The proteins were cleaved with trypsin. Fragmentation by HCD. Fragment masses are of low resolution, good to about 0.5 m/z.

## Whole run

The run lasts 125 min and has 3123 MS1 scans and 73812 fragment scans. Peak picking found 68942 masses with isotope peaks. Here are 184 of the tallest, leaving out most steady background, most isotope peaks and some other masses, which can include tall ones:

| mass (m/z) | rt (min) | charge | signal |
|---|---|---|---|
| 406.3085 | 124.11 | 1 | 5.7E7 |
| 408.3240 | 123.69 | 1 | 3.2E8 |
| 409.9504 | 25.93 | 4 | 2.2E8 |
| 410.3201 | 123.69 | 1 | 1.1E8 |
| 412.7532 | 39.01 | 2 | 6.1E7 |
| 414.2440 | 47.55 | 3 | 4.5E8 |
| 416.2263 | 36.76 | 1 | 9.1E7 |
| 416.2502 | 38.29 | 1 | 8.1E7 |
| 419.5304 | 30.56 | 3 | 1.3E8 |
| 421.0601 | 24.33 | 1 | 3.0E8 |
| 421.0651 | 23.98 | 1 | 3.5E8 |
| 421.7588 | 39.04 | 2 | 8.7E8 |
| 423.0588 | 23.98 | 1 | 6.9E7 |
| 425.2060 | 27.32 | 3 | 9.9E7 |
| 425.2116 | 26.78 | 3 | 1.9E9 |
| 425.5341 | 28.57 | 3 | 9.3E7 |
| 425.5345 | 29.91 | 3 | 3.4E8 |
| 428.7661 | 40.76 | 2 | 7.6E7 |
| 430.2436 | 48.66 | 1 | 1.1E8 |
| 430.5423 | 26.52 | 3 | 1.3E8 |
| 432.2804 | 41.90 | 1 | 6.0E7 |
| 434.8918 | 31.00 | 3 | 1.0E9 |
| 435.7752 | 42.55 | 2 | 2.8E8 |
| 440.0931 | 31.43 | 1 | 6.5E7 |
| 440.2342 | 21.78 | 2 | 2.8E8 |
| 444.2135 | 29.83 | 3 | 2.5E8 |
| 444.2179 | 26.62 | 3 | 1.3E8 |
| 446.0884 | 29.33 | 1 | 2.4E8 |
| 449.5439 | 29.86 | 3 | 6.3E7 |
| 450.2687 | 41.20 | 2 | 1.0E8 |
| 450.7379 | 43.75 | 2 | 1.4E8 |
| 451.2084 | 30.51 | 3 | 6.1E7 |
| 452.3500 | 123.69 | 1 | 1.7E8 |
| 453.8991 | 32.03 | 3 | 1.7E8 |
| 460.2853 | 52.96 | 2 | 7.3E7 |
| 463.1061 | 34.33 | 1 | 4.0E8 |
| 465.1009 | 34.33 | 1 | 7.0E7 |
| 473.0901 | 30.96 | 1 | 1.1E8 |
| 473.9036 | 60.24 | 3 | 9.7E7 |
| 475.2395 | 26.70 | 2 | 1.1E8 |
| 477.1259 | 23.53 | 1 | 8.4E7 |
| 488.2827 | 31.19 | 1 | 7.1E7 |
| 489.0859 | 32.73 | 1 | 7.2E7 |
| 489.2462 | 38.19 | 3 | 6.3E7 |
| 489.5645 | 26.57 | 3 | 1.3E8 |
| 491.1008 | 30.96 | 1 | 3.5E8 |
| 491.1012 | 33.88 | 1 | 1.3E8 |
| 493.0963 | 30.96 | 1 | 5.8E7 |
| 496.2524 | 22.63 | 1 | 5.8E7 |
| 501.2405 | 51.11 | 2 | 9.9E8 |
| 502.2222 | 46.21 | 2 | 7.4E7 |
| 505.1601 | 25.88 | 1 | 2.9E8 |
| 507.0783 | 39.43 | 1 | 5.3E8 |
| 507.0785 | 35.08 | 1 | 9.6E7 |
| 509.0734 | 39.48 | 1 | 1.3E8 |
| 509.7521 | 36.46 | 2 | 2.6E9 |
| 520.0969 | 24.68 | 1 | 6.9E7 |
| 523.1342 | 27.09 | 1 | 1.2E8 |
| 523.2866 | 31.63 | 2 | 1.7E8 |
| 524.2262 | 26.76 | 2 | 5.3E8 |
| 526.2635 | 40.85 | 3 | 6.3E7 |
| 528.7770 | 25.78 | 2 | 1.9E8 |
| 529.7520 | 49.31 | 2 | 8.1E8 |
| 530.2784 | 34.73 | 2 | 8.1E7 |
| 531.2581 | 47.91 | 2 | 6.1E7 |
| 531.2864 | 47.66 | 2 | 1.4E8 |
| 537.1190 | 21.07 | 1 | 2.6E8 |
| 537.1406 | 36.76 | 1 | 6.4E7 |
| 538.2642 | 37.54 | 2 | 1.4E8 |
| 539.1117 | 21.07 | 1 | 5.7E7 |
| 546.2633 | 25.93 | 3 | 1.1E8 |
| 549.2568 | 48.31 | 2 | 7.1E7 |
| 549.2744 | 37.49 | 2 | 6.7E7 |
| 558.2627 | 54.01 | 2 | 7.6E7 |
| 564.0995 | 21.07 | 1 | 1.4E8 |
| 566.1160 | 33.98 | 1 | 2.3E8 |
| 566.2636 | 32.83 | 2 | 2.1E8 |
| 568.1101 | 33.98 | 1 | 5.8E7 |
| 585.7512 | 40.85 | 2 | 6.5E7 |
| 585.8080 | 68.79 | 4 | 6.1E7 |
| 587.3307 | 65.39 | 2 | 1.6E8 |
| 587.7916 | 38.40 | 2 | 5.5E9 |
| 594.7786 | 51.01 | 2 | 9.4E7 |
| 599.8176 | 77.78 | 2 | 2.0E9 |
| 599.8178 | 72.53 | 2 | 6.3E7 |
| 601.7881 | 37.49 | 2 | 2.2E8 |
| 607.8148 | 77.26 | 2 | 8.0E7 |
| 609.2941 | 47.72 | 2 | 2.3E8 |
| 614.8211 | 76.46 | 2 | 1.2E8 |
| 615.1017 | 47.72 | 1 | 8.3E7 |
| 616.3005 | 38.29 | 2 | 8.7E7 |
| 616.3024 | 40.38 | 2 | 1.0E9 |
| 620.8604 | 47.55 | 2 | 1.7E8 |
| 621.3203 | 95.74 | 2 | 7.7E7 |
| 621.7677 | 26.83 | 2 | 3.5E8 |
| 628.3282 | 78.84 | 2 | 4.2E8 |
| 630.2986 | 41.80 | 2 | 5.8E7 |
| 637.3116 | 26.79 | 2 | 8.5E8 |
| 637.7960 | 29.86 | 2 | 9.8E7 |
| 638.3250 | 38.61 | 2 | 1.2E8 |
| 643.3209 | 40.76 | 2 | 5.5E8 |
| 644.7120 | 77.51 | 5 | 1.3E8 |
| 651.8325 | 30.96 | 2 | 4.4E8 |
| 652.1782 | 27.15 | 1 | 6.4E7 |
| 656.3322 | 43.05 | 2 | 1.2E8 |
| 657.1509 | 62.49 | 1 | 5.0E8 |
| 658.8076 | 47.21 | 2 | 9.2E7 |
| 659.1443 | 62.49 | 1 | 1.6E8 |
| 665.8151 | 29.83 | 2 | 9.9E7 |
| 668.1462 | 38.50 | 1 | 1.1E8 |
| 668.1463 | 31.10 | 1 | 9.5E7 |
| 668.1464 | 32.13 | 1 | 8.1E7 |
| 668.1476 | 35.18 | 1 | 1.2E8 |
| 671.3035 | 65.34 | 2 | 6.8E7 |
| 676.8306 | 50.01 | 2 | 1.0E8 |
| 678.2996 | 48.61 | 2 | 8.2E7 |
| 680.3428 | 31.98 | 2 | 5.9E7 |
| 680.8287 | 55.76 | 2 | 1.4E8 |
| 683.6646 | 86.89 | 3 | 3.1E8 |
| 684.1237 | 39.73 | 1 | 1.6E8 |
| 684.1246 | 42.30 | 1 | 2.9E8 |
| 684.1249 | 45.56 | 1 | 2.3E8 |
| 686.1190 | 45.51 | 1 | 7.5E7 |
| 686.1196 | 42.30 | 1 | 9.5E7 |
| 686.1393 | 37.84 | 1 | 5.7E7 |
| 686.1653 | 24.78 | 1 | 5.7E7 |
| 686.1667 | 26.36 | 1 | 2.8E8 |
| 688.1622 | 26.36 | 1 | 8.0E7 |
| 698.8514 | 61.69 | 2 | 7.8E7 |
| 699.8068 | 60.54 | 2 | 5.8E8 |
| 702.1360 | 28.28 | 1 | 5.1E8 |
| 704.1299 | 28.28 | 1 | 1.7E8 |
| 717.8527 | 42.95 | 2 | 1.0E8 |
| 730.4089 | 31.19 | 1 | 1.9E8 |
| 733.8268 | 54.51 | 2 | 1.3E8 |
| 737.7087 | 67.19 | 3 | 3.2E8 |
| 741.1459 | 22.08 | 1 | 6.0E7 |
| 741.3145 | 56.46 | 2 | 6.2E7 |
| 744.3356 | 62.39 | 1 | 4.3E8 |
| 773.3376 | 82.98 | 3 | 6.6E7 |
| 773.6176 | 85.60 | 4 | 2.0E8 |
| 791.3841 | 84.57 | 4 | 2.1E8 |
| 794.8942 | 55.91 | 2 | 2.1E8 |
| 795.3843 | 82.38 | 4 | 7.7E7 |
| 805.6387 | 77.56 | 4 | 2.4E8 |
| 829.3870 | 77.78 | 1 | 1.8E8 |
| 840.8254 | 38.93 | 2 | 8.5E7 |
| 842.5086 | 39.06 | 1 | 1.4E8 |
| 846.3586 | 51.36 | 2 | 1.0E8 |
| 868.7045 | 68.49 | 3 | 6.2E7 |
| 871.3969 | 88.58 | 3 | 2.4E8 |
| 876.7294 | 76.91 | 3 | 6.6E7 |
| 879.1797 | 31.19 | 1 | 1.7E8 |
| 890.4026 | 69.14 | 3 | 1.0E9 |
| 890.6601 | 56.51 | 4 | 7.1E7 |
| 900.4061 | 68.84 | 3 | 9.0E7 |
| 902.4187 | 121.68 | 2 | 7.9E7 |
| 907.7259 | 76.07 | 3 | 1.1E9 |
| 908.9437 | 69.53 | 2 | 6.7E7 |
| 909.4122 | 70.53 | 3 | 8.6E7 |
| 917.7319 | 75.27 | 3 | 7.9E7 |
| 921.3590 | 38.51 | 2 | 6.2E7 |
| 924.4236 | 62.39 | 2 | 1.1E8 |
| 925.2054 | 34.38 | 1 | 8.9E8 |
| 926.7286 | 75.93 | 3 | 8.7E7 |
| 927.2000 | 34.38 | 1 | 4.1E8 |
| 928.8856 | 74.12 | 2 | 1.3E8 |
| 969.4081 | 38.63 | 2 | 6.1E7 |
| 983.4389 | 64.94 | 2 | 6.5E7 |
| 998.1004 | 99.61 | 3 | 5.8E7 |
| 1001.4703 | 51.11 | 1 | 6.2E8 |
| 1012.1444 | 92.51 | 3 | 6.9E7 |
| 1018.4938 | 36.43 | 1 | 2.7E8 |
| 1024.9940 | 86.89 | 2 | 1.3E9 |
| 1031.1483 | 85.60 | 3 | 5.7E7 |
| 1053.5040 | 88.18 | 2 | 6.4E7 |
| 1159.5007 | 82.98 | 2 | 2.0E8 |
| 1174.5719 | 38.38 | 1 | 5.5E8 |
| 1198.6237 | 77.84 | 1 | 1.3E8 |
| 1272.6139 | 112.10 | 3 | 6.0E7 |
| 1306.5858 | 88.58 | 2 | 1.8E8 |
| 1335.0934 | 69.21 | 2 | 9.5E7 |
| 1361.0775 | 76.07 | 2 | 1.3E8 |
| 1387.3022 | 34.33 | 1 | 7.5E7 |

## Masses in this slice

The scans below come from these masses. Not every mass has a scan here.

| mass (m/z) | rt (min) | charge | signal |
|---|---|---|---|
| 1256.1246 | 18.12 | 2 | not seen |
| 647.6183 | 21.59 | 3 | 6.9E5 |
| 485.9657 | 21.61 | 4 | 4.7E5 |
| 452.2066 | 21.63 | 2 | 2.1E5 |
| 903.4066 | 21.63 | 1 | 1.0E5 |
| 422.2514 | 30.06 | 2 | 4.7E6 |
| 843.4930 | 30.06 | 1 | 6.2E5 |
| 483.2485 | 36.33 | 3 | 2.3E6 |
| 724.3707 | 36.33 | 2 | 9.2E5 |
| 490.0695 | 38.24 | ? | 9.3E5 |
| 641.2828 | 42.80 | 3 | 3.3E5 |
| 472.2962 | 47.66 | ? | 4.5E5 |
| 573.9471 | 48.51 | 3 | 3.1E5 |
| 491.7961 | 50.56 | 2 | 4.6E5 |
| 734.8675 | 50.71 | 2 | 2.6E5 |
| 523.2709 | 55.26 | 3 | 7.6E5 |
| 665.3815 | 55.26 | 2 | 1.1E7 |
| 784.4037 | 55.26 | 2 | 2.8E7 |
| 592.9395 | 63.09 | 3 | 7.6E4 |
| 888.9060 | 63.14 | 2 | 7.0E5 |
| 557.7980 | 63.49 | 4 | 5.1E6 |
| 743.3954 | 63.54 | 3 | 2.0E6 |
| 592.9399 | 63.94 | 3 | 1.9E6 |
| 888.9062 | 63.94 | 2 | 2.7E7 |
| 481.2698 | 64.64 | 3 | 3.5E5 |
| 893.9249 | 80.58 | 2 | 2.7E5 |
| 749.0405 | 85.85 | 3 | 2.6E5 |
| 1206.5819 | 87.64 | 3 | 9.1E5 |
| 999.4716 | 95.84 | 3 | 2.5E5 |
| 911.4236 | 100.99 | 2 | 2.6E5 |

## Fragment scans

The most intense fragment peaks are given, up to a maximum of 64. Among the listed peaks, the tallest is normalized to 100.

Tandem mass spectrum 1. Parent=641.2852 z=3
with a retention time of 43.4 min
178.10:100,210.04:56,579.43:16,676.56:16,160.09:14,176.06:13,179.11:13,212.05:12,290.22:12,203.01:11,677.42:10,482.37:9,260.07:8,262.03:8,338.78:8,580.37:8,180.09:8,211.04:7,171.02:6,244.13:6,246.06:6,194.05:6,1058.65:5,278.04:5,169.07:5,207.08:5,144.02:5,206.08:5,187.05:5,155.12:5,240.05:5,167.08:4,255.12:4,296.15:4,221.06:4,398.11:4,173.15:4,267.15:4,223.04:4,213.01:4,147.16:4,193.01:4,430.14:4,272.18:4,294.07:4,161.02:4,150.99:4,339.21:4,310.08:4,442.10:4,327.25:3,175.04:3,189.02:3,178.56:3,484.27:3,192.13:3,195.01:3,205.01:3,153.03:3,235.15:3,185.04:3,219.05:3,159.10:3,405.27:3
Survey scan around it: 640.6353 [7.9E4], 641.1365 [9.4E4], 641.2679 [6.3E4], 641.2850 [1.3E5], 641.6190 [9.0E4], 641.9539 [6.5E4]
Interpretation: DQPAASDSDDDEPPPLPR [90%]
Fragment matches:
m/z 175.04: y1
m/z 244.13: b2
m/z 272.18: y2
m/z 290.22: y5++
m/z 482.37: y4
m/z 579.43: y5
m/z 580.37: y5 isotope
m/z 676.56: y6

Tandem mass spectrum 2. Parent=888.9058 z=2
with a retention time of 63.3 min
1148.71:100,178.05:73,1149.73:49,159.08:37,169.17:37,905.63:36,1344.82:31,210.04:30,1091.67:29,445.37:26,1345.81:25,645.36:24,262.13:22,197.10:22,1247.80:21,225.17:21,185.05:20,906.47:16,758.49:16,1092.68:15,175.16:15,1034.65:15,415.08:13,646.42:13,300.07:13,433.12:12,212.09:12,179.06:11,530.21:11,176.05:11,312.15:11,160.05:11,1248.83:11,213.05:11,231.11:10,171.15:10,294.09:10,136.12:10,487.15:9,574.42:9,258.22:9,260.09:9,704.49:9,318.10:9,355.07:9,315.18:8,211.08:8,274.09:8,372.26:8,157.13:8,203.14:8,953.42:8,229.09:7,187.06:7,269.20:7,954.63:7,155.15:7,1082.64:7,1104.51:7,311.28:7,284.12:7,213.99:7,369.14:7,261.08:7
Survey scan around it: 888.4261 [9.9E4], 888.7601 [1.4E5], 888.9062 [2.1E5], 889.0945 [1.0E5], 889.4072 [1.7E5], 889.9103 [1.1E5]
Interpretation: DDSDPVGGEFLAEGGGVR [99%]
Fragment matches:
m/z 157.13: y1-H2O
m/z 175.16: y1
m/z 203.14: a2
m/z 231.11: b2
m/z 318.10: b3
m/z 433.12: b4
m/z 445.37: y5
m/z 530.21: b5
m/z 574.42: y6
m/z 645.36: y7
m/z 646.42: y7 isotope
m/z 758.49: y8
m/z 905.63: y9
m/z 906.47: y9 isotope
m/z 1034.65: y10
m/z 1091.67: y11
m/z 1092.68: y11 isotope
m/z 1104.51: a11
m/z 1148.71: y12
m/z 1149.73: y12 isotope
m/z 1247.80: y13
m/z 1248.83: y13 isotope
m/z 1344.82: y14
m/z 1345.81: y14 isotope

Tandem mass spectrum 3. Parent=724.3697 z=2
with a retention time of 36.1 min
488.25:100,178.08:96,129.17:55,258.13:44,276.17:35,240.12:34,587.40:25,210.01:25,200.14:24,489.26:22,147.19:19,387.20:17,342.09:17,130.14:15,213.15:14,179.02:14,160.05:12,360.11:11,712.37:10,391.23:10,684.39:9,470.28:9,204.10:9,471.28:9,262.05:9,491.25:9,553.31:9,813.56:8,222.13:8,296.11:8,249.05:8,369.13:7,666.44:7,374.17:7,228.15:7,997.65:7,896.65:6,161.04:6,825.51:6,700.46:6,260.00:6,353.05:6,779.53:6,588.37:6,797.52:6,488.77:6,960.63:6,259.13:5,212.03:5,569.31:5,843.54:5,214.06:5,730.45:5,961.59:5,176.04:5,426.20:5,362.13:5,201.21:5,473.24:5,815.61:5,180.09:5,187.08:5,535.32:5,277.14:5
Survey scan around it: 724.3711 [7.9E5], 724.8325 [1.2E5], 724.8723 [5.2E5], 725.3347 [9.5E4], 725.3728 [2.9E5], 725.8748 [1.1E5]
Interpretation: EKETM[+15.9949]IIVPDEK [98%]
Fragment matches:
m/z 129.17: y1-H2O
m/z 147.19: y1
m/z 240.12: b2-H2O
m/z 258.13: b2
m/z 276.17: y2
m/z 369.13: b3-H2O
m/z 374.17: y3-NH3
m/z 387.20: b3
m/z 391.23: y3
m/z 470.28: b4-H2O or y4-H2O
m/z 488.25: y4 or b4
m/z 569.31: y5-H2O
m/z 587.40: y5
m/z 588.37: y5 isotope
m/z 700.46: y6
m/z 730.45: b6-H2O
m/z 813.56: y7
m/z 843.54: b7-H2O

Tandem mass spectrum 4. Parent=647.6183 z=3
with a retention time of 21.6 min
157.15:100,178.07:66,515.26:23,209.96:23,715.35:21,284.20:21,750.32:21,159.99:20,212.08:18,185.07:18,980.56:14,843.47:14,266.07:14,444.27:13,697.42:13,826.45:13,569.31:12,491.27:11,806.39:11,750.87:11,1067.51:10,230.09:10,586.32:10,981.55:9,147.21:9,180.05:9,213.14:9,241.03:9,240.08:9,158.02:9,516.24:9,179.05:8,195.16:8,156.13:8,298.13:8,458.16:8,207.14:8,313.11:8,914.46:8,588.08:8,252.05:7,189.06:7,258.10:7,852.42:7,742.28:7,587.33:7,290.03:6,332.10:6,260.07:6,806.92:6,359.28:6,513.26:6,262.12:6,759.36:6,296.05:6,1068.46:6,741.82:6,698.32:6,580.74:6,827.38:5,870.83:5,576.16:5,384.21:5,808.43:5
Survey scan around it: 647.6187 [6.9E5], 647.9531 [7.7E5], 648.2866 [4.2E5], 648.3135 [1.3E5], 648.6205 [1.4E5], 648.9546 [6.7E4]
Interpretation: AIQETDDTSHQEAAC[+57.0215]HK [99%]
Fragment matches:
m/z 147.21: y1
m/z 157.15: a2
m/z 185.07: b2
m/z 258.10: y4++
m/z 284.20: y2
m/z 313.11: b3
m/z 444.27: y3
m/z 515.26: y4
m/z 516.24: y4 isotope
m/z 569.31: y5-NH3
m/z 586.32: y5
m/z 697.42: y6-H2O
m/z 715.35: y6
m/z 750.32: y13++
m/z 826.45: y7-NH3
m/z 827.38: y7-NH3 isotope
m/z 843.47: y7
m/z 980.56: y8
m/z 981.55: y8 isotope
m/z 1067.51: y9
m/z 1068.46: y9 isotope

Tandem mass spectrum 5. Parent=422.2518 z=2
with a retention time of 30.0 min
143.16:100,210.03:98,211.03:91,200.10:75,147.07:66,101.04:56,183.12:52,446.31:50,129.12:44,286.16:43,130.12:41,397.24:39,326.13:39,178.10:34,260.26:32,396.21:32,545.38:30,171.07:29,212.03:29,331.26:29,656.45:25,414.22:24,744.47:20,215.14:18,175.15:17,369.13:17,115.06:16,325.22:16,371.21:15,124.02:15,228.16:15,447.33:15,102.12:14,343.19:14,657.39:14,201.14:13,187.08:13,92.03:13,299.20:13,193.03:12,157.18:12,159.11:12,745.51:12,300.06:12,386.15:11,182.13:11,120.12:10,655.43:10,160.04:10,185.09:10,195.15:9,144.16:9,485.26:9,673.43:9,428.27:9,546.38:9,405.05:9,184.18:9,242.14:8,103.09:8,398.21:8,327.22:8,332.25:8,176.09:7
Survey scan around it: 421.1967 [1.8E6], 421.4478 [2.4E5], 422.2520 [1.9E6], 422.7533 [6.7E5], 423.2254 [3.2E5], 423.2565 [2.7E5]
Interpretation: VAQVDALK [98%]
Fragment matches:
m/z 129.12: y1-H2O
m/z 143.16: a2
m/z 147.07: y1
m/z 171.07: b2
m/z 260.26: y2
m/z 299.20: b3
m/z 331.26: y3
m/z 428.27: y4-H2O
m/z 446.31: y4
m/z 447.33: y4 isotope
m/z 545.38: y5
m/z 546.38: y5 isotope
m/z 655.43: y6-H2O
m/z 673.43: y6
m/z 744.47: y7
m/z 745.51: y7 isotope

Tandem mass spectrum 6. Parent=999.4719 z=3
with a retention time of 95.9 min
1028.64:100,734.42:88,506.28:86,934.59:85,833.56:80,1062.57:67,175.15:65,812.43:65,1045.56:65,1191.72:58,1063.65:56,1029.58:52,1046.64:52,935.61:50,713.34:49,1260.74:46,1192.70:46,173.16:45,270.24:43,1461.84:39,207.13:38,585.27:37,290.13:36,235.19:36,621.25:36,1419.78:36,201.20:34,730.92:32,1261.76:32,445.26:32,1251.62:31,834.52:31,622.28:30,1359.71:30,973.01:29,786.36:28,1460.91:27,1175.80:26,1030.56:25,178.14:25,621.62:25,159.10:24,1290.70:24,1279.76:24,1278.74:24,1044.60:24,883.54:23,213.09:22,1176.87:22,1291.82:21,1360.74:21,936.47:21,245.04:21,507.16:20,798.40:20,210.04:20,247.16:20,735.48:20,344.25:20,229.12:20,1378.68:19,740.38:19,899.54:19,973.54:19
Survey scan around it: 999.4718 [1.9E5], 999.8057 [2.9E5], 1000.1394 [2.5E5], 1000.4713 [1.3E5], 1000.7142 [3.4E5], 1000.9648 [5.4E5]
Interpretation: SFLEDHGLEYSVTVEDLQTVLDSEDR [99%]
Fragment matches:
m/z 175.15: y1
m/z 207.13: a2
m/z 235.19: b2
m/z 290.13: y2
m/z 506.28: y4
m/z 507.16: y4 isotope
m/z 621.25: y5
m/z 734.42: y6
m/z 735.48: y6 isotope
m/z 786.36: b7
m/z 833.56: y7
m/z 834.52: y7 isotope
m/z 899.54: b8
m/z 934.59: y8
m/z 935.61: y8 isotope
m/z 1028.64: b9
m/z 1029.58: b9 isotope
m/z 1044.60: y9-H2O
m/z 1062.57: y9
m/z 1063.65: y9 isotope
m/z 1175.80: y10
m/z 1176.87: y10 isotope
m/z 1191.72: b10
m/z 1192.70: b10 isotope
m/z 1260.74: y22++
m/z 1278.74: b11
m/z 1279.76: b11 isotope
m/z 1290.70: y11
m/z 1291.82: y11 isotope
m/z 1359.71: b12-H2O
m/z 1360.74: b12-H2O isotope
m/z 1419.78: y12

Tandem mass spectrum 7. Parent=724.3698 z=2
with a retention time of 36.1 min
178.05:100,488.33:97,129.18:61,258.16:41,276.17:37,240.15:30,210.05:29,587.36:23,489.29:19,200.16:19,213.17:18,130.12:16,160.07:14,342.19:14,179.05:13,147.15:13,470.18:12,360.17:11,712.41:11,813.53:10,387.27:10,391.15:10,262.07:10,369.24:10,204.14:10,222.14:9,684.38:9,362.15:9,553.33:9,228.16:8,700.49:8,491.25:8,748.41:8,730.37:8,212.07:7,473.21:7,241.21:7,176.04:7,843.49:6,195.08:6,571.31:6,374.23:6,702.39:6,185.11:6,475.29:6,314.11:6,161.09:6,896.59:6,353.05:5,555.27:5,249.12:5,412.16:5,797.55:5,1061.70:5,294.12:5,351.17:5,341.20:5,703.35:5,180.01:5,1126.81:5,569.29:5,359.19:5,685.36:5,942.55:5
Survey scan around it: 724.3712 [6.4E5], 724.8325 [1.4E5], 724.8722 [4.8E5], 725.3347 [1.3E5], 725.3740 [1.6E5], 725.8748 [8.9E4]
Same precursor as scan 3 and at about the same time. Recurring here: that scan's b2, b3, y1, y2, y3, y5, y6 and y7.
Interpretation: EKETM[+15.9949]IIVPDEK [98%]
Fragment matches:
m/z 129.18: y1-H2O
m/z 147.15: y1
m/z 240.15: b2-H2O
m/z 258.16: b2
m/z 276.17: y2
m/z 359.19: a3
m/z 369.24: b3-H2O
m/z 374.23: y3-NH3
m/z 387.27: b3
m/z 391.15: y3
m/z 470.18: b4-H2O or y4-H2O
m/z 488.33: y4 or b4
m/z 569.29: y5-H2O
m/z 587.36: y5
m/z 700.49: y6
m/z 730.37: b6-H2O
m/z 748.41: b6
m/z 813.53: y7
m/z 843.49: b7-H2O
m/z 1061.70: y9

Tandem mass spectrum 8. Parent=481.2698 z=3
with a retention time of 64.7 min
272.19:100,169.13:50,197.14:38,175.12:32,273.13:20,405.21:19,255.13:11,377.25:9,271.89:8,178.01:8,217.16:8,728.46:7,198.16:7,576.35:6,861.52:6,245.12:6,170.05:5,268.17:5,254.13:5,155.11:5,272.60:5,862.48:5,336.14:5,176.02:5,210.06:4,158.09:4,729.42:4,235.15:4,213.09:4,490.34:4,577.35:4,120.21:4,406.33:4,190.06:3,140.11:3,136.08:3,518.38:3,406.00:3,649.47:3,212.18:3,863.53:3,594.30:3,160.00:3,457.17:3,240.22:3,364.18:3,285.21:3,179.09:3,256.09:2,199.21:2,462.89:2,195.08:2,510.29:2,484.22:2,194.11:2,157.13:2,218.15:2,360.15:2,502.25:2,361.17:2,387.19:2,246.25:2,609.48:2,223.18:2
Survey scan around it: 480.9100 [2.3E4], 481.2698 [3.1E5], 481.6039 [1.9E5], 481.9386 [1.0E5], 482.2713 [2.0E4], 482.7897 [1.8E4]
Interpretation: PVIPGIHPFPDPR [99%]
Fragment matches:
m/z 157.13: y1-H2O
m/z 158.09: y1-NH3
m/z 169.13: a2
m/z 175.12: y1
m/z 197.14: b2
m/z 254.13: y2-H2O
m/z 255.13: y2-NH3
m/z 272.19: y2
m/z 387.19: y3
m/z 484.22: y4
m/z 518.38: y9++
m/z 728.46: y6
m/z 729.42: y6 isotope

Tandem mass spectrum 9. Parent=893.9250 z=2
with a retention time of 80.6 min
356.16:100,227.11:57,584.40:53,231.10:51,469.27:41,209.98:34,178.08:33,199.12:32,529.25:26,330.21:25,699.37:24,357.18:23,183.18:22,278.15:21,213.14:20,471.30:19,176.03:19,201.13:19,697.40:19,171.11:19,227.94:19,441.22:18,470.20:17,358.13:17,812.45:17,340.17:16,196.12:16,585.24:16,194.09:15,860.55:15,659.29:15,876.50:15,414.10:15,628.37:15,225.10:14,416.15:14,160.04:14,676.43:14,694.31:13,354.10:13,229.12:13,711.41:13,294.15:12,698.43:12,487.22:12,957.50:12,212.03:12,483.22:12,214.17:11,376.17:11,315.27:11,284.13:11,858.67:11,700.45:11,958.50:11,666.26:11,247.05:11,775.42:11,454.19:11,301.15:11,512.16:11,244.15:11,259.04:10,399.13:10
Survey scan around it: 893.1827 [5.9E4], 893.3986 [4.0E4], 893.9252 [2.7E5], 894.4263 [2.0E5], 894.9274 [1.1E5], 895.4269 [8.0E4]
Interpretation: GNEDIM[+15.9949]VTVIPEEIDP [95%]
Fragment matches:
m/z 213.14: y2-H2O
m/z 231.10: y2
m/z 284.13: b3-NH3
m/z 301.15: b3
m/z 399.13: b4-NH3
m/z 416.15: b4
m/z 512.16: b5-NH3
m/z 529.25: b5
m/z 659.29: b6-NH3
m/z 676.43: b6
m/z 699.37: y6
m/z 700.45: y6 isotope
m/z 775.42: b7
m/z 812.45: y7
m/z 876.50: b8
m/z 957.50: b9-H2O

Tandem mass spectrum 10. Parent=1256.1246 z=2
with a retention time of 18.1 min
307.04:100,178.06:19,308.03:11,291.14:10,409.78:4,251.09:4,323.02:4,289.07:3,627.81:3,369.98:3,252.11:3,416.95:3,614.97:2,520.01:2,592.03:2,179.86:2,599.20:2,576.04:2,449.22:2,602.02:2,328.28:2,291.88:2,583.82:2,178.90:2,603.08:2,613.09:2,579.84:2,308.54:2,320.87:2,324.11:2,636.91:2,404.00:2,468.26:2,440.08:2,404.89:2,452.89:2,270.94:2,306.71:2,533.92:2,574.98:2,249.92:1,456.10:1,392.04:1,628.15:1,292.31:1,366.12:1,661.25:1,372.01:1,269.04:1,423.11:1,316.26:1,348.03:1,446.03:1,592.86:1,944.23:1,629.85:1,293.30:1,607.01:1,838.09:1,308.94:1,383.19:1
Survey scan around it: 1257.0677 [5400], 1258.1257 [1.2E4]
Interpretation: no reliable match

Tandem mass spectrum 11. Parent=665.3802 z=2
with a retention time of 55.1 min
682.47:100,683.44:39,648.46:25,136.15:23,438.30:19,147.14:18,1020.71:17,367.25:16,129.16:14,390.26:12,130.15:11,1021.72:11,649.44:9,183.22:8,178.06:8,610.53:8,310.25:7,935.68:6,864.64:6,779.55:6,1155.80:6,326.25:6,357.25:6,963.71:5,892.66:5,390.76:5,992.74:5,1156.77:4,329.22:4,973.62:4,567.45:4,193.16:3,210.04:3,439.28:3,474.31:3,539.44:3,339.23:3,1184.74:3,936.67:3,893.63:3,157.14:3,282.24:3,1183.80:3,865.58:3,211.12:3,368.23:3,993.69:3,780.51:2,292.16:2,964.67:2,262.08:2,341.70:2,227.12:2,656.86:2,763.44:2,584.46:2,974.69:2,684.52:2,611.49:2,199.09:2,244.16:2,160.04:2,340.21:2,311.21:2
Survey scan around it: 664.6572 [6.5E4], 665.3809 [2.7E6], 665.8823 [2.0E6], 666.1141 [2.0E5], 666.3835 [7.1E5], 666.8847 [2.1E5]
Interpretation: RSRPGQPLHGPK [90%]
Fragment matches:
m/z 129.16: a1 or y1-H2O
m/z 147.14: y1
m/z 390.26: b7++
m/z 438.30: y4
m/z 439.28: y4 isotope
m/z 648.46: y6
m/z 649.44: y6 isotope
m/z 682.47: b6
m/z 683.44: b6 isotope
m/z 779.55: b7
m/z 780.51: b7 isotope
m/z 864.64: a8
m/z 892.66: b8
m/z 893.63: b8 isotope
m/z 1183.80: b11

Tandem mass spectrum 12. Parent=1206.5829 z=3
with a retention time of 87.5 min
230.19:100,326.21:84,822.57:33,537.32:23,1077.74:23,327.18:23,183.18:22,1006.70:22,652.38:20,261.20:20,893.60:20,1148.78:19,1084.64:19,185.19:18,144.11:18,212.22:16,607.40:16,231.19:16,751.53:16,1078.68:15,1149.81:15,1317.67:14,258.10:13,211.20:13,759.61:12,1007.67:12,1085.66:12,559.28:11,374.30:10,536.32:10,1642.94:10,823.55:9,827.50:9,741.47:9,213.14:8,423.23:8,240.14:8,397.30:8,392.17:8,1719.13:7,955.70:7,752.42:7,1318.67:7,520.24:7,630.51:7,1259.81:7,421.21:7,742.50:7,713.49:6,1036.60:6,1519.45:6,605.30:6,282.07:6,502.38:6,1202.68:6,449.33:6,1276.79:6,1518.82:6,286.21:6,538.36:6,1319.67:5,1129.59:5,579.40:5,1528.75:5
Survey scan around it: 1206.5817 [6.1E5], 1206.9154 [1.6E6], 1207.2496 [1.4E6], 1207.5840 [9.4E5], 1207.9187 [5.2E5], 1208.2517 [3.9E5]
Interpretation: [+57.0215]-SIPLDPIAGYKEPAC[+57.0215]DDPDTEQAALAAVDYINK [35%]; alternatively something unlisted [65%]
Fragment matches:
m/z 230.19: a2
m/z 261.20: y2
m/z 374.30: y3
m/z 537.32: y4
m/z 538.36: y4 isotope
m/z 652.38: y5
m/z 751.53: y6
m/z 752.42: y6 isotope
m/z 822.57: y7
m/z 823.55: y7 isotope
m/z 893.60: y8
m/z 1006.70: y9
m/z 1007.67: y9 isotope
m/z 1077.74: y10
m/z 1078.68: y10 isotope
m/z 1084.64: b10
m/z 1085.66: b10 isotope
m/z 1148.78: y11
m/z 1149.81: y11 isotope
m/z 1259.81: y12-NH3
m/z 1276.79: y12
m/z 1719.13: y16

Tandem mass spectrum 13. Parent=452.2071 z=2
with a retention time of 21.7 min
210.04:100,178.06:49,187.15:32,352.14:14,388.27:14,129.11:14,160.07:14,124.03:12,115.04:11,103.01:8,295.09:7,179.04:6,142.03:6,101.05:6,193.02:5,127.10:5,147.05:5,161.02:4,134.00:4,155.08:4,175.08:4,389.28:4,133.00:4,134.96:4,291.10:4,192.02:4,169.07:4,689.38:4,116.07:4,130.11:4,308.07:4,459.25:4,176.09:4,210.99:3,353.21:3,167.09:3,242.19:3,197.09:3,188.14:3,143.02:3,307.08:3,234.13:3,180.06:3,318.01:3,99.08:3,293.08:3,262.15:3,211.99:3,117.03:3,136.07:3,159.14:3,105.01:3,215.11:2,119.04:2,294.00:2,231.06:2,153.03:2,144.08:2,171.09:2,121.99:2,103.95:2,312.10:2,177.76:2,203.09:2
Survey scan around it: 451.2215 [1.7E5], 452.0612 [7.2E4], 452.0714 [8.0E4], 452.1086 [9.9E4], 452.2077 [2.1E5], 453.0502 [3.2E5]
Interpretation: DVDDAPGSK [90%]
Fragment matches:
m/z 129.11: y1-H2O
m/z 147.05: y1
m/z 187.15: a2
m/z 197.09: b2-H2O
m/z 215.11: b2
m/z 234.13: y2
m/z 291.10: y3
m/z 312.10: b3-H2O
m/z 388.27: y4
m/z 389.28: y4 isotope
m/z 459.25: y5

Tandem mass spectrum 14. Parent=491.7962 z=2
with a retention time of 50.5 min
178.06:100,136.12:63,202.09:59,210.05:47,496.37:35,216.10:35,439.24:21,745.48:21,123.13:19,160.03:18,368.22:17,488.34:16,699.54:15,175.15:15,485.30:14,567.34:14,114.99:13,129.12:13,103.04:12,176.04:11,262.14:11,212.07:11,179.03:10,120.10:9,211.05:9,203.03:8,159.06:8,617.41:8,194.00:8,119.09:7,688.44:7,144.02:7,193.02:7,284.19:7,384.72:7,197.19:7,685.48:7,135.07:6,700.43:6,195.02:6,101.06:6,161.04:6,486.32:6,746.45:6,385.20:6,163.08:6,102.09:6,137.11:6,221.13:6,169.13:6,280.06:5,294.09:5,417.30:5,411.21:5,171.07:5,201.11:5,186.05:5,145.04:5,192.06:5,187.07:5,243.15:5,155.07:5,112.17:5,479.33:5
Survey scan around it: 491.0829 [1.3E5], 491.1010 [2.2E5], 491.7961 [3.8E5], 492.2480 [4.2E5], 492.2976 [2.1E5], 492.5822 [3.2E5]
Interpretation: none found

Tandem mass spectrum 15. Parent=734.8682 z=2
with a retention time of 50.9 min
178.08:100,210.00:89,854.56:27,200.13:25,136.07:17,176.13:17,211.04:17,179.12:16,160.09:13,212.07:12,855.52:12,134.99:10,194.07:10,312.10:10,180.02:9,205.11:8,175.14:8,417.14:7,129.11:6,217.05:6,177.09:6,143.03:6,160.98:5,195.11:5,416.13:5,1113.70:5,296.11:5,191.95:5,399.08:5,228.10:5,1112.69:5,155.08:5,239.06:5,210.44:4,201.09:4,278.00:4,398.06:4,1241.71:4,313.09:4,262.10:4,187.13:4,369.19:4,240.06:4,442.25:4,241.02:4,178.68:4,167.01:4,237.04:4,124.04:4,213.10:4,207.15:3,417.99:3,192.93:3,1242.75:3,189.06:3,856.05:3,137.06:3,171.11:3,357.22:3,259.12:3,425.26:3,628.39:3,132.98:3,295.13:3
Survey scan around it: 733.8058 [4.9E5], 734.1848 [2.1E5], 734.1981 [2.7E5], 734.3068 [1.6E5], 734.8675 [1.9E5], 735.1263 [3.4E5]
Interpretation: GGLEEEPESVGPLR [65%]; alternatively something unlisted [35%]
Fragment matches:
m/z 175.14: y1
m/z 200.13: a3
m/z 210.00: b3-H2O
m/z 228.10: b3
m/z 357.22: b4
m/z 425.26: y4-NH3
m/z 442.25: y4
m/z 628.39: y6
m/z 854.56: y8
m/z 855.52: y8 isotope
m/z 1112.69: y10
m/z 1241.71: y11
m/z 1242.75: y11 isotope

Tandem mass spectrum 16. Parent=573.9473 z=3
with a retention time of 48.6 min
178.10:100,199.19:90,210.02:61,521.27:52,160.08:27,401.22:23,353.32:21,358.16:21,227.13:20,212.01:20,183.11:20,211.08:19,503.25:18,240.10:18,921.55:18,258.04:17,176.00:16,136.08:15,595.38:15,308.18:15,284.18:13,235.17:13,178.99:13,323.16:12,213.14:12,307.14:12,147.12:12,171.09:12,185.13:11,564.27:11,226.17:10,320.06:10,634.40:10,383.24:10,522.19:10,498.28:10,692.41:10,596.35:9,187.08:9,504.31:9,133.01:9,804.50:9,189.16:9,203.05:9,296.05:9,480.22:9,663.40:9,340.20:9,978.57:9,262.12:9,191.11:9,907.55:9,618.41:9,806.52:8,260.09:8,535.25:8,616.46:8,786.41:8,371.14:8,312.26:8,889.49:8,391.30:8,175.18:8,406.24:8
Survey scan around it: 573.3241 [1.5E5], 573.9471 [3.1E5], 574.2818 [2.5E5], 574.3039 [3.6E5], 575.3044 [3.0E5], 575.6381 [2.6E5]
Interpretation: PPLTADFAEDKEVC[+57.0215]K [90%]
Fragment matches:
m/z 147.12: y1
m/z 307.14: y2
m/z 308.18: b3
m/z 391.30: b4-H2O
m/z 406.24: y3
m/z 480.22: b5
m/z 535.25: y4
m/z 595.38: b6
m/z 663.40: y5
m/z 889.49: y7-H2O
m/z 907.55: y7
m/z 978.57: y8

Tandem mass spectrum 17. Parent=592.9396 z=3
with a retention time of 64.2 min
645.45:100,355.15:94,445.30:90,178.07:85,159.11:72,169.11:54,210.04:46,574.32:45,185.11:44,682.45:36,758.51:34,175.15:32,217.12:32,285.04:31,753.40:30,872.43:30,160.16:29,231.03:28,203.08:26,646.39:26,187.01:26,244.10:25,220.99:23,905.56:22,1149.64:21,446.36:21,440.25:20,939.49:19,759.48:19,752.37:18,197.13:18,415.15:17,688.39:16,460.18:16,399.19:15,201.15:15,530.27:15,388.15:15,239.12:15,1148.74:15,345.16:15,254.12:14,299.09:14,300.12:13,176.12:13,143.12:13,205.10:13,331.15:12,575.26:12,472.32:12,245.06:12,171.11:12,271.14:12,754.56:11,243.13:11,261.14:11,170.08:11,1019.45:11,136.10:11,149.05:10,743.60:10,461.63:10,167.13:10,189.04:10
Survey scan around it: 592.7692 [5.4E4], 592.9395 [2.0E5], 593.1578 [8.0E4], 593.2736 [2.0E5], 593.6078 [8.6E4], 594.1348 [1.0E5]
The same neutral mass as scan 2, at another charge. Shared peaks include that scan's b5, y1, y5, y6, y7, y8, y9 and y12.
Interpretation: DDSDPVGGEFLAEGGGVR [99%]
Fragment matches:
m/z 175.15: y1
m/z 203.08: a2
m/z 217.12: b4++
m/z 231.03: b2
m/z 331.15: y3
m/z 388.15: y4
m/z 415.15: b4-H2O
m/z 445.30: y5
m/z 446.36: y5 isotope
m/z 530.27: b5
m/z 574.32: y6
m/z 575.26: y6 isotope
m/z 645.45: y7
m/z 646.39: y7 isotope
m/z 743.60: b16-H2O++
m/z 752.37: b16++
m/z 758.51: y8
m/z 759.48: y8 isotope
m/z 872.43: b9
m/z 905.56: y9
m/z 1019.45: b10
m/z 1148.74: y12

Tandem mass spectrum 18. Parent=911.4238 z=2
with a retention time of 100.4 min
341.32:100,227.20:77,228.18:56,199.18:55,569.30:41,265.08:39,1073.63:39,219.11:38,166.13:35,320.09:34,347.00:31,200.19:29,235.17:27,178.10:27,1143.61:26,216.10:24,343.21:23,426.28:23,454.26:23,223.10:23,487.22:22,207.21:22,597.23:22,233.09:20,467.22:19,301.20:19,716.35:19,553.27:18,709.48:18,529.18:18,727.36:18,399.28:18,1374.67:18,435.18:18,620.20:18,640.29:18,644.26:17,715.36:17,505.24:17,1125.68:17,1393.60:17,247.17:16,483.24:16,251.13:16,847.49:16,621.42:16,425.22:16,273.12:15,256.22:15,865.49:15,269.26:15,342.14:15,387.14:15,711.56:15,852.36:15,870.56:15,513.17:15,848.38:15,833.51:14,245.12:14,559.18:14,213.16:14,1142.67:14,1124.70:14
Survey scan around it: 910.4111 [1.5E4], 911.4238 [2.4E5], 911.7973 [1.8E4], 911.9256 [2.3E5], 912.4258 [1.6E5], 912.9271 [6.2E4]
Interpretation: LLNLDGTC[+57.0215]ADSYSFVF [99%]
Fragment matches:
m/z 166.13: y1
m/z 199.18: a2
m/z 227.20: b2
m/z 247.17: y2-H2O
m/z 265.08: y2
m/z 341.32: b3
m/z 426.28: a4
m/z 454.26: b4
m/z 569.30: b5
m/z 644.26: y5-H2O
m/z 709.48: b7-H2O
m/z 727.36: b7
m/z 870.56: b8-NH3
m/z 1073.63: b10
m/z 1142.67: b11-H2O
m/z 1143.61: b11-NH3
m/z 1393.60: b13-NH3

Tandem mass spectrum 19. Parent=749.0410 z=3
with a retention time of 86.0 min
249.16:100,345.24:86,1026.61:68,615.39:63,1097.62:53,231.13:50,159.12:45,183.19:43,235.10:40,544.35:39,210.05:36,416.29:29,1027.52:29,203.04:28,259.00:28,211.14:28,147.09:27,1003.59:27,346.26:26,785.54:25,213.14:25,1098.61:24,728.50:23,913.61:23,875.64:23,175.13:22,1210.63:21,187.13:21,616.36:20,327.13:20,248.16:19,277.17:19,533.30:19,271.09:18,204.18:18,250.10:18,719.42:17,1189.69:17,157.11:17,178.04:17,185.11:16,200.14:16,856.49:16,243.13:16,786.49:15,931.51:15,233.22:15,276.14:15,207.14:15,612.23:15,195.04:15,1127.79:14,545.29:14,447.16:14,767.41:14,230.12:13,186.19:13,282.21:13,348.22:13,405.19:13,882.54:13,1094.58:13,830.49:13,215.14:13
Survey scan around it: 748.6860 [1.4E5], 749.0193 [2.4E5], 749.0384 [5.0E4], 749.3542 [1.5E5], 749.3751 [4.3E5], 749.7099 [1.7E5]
Interpretation: EFPDPHLGQWYFIAGAAPTK [99%]
Fragment matches:
m/z 147.09: y1
m/z 159.12: imm W
m/z 231.13: y2-NH3
m/z 248.16: y2
m/z 249.16: a2
m/z 277.17: b2
m/z 345.24: y3
m/z 416.29: y4
m/z 447.16: b8++
m/z 544.35: y6
m/z 545.29: y6 isotope
m/z 615.39: y7
m/z 616.36: y7 isotope
m/z 728.50: y8
m/z 830.49: y15++
m/z 875.64: y9
m/z 1003.59: b9-H2O

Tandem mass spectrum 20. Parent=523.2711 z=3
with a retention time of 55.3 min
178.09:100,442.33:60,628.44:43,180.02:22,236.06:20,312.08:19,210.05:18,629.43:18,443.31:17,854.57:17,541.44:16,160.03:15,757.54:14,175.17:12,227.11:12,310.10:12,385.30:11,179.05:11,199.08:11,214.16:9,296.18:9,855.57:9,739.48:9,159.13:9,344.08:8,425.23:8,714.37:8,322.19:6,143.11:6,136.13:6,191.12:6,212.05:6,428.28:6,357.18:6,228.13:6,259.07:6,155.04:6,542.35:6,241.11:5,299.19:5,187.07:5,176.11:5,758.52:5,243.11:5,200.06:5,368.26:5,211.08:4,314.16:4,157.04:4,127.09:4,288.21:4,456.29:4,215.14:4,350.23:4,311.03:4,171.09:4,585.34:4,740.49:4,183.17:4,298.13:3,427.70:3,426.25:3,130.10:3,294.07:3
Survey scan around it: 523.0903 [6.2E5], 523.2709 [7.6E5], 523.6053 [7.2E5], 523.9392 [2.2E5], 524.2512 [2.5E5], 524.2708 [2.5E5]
Interpretation: VGGLEEEPESVGPLR [99%]
Fragment matches:
m/z 175.17: y1
m/z 214.16: b3
m/z 288.21: y2
m/z 368.26: y3-NH3
m/z 385.30: y3
m/z 442.33: y4
m/z 443.31: y4 isotope
m/z 456.29: b5
m/z 541.44: y5
m/z 542.35: y5 isotope
m/z 585.34: b6
m/z 628.44: y6
m/z 629.43: y6 isotope
m/z 714.37: b7
m/z 739.48: y7-H2O
m/z 757.54: y7
m/z 758.52: y7 isotope
m/z 854.57: y8
m/z 855.57: y8 isotope

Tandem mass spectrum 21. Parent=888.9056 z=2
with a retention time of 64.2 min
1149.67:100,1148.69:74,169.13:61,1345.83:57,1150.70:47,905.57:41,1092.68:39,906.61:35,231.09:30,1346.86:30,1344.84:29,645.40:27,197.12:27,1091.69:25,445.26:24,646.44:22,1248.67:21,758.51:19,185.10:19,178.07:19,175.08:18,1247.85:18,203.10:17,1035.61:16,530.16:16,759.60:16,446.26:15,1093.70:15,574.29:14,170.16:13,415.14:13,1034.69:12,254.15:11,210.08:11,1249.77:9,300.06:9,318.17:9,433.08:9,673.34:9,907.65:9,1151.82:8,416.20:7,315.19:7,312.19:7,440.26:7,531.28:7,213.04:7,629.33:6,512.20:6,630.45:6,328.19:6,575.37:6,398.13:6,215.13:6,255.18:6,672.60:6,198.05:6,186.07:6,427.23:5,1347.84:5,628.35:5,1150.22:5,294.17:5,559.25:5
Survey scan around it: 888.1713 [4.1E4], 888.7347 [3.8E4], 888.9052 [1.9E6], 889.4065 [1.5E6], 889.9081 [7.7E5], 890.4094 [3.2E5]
Same neutral mass as scan 17, at another charge and at about the same time. Shared peaks include scan 17's b5, y1, y5, y6, y7, y8, y9 and y12.
Interpretation: DDSDPVGGEFLAEGGGVR [99%]
Fragment matches:
m/z 175.08: y1
m/z 203.10: a2
m/z 213.04: b2-H2O
m/z 231.09: b2
m/z 300.06: b3-H2O
m/z 318.17: b3
m/z 415.14: b4-H2O
m/z 427.23: y5-H2O
m/z 433.08: b4
m/z 445.26: y5
m/z 512.20: b5-H2O
m/z 530.16: b5
m/z 531.28: b5 isotope
m/z 574.29: y6
m/z 575.37: y6 isotope
m/z 628.35: y7-NH3
m/z 629.33: b6
m/z 645.40: y7
m/z 673.34: y14++
m/z 758.51: y8
m/z 905.57: y9
m/z 1034.69: y10
m/z 1091.69: y11
m/z 1148.69: y12
m/z 1247.85: y13
m/z 1344.84: y14

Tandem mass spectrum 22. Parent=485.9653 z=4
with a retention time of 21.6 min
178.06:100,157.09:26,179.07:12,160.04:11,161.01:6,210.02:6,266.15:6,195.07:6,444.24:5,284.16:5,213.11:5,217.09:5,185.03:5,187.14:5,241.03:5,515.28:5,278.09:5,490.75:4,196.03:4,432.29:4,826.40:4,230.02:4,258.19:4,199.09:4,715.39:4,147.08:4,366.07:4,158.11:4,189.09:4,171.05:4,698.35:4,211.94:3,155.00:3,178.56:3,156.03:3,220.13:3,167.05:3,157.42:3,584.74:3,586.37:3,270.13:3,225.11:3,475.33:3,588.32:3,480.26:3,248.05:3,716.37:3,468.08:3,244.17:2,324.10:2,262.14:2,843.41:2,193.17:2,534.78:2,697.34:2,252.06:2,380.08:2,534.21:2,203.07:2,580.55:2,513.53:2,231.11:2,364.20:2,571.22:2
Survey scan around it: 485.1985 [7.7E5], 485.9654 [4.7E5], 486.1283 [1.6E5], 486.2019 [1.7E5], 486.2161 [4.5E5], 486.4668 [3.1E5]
Same neutral mass as scan 4, at another charge and at about the same time. The peaks in common include that scan's y1, y2, y3, y4, y6 and y7.
Interpretation: AIQETDDTSHQEAAC[+57.0215]HK [99%]
Fragment matches:
m/z 147.08: y1
m/z 157.09: a2 or b3++
m/z 284.16: y2
m/z 444.24: y3
m/z 490.75: y8++
m/z 515.28: y4
m/z 697.34: y6-H2O
m/z 698.35: y6-NH3
m/z 715.39: y6
m/z 826.40: y7-NH3
m/z 843.41: y7

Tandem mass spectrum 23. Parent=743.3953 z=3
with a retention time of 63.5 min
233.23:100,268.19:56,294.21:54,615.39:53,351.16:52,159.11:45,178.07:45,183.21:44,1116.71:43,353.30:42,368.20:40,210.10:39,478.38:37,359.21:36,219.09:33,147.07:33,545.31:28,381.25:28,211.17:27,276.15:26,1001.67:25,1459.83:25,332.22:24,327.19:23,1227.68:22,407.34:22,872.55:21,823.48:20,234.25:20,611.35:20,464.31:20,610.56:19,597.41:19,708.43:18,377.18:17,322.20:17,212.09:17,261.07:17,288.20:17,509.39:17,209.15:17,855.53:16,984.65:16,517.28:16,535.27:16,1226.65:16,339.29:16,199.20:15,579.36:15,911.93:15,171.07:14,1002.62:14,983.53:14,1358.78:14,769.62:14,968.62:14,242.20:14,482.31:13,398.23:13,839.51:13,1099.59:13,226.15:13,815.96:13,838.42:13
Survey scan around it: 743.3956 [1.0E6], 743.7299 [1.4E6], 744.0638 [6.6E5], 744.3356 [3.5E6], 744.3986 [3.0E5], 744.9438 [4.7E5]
Interpretation: FIKPLGLTNQDEQEHALFK [99%]
Fragment matches:
m/z 147.07: y1
m/z 233.23: a2
m/z 261.07: b2
m/z 276.15: y2-H2O
m/z 294.21: y2
m/z 407.34: y3
m/z 478.38: y4
m/z 597.41: y5-H2O
m/z 615.39: y5
m/z 769.62: b7
m/z 855.53: y7-NH3
m/z 872.55: y7
m/z 983.53: y8-H2O
m/z 984.65: b9 or y17++
m/z 1001.67: y8
m/z 1002.62: y8 isotope
m/z 1099.59: y9-NH3
m/z 1116.71: y9
m/z 1227.68: b11
m/z 1358.78: y11
m/z 1459.83: y12

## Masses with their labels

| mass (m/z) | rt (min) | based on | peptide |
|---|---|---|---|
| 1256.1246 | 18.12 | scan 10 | unassigned |
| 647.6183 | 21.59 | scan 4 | AIQETDDTSHQEAAC[+57.0215]HK |
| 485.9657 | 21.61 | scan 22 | AIQETDDTSHQEAAC[+57.0215]HK |
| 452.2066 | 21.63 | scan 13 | DVDDAPGSK |
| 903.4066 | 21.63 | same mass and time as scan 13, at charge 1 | DVDDAPGSK |
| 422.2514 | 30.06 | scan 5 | VAQVDALK |
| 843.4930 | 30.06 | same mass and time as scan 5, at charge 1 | VAQVDALK |
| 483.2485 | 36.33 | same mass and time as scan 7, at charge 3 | EKETM[+15.9949]IIVPDEK |
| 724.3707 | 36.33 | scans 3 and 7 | EKETM[+15.9949]IIVPDEK |
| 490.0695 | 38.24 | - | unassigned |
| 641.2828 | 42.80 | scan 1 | DQPAASDSDDDEPPPLPR |
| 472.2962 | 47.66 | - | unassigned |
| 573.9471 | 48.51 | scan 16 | PPLTADFAEDKEVC[+57.0215]K |
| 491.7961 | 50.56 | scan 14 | unassigned |
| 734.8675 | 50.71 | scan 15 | GGLEEEPESVGPLR (uncertain) |
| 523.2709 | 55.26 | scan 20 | VGGLEEEPESVGPLR |
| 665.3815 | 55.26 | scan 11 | RSRPGQPLHGPK |
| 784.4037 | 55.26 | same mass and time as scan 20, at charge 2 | VGGLEEEPESVGPLR |
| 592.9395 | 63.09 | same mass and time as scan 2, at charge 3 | DDSDPVGGEFLAEGGGVR |
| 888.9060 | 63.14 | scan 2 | DDSDPVGGEFLAEGGGVR |
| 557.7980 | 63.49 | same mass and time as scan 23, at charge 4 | FIKPLGLTNQDEQEHALFK |
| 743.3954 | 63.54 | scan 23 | FIKPLGLTNQDEQEHALFK |
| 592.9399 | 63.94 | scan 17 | DDSDPVGGEFLAEGGGVR |
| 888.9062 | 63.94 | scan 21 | DDSDPVGGEFLAEGGGVR |
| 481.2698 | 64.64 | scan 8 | PVIPGIHPFPDPR |
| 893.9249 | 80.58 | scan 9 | GNEDIM[+15.9949]VTVIPEEIDP |
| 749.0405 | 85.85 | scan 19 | EFPDPHLGQWYFIAGAAPTK |
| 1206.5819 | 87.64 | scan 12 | [+57.0215]-SIPLDPIAGYKEPAC[+57.0215]DDPDTEQAALAAVDYINK (only a guess) |
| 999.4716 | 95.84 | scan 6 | SFLEDHGLEYSVTVEDLQTVLDSEDR |
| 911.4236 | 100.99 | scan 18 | LLNLDGTC[+57.0215]ADSYSFVF |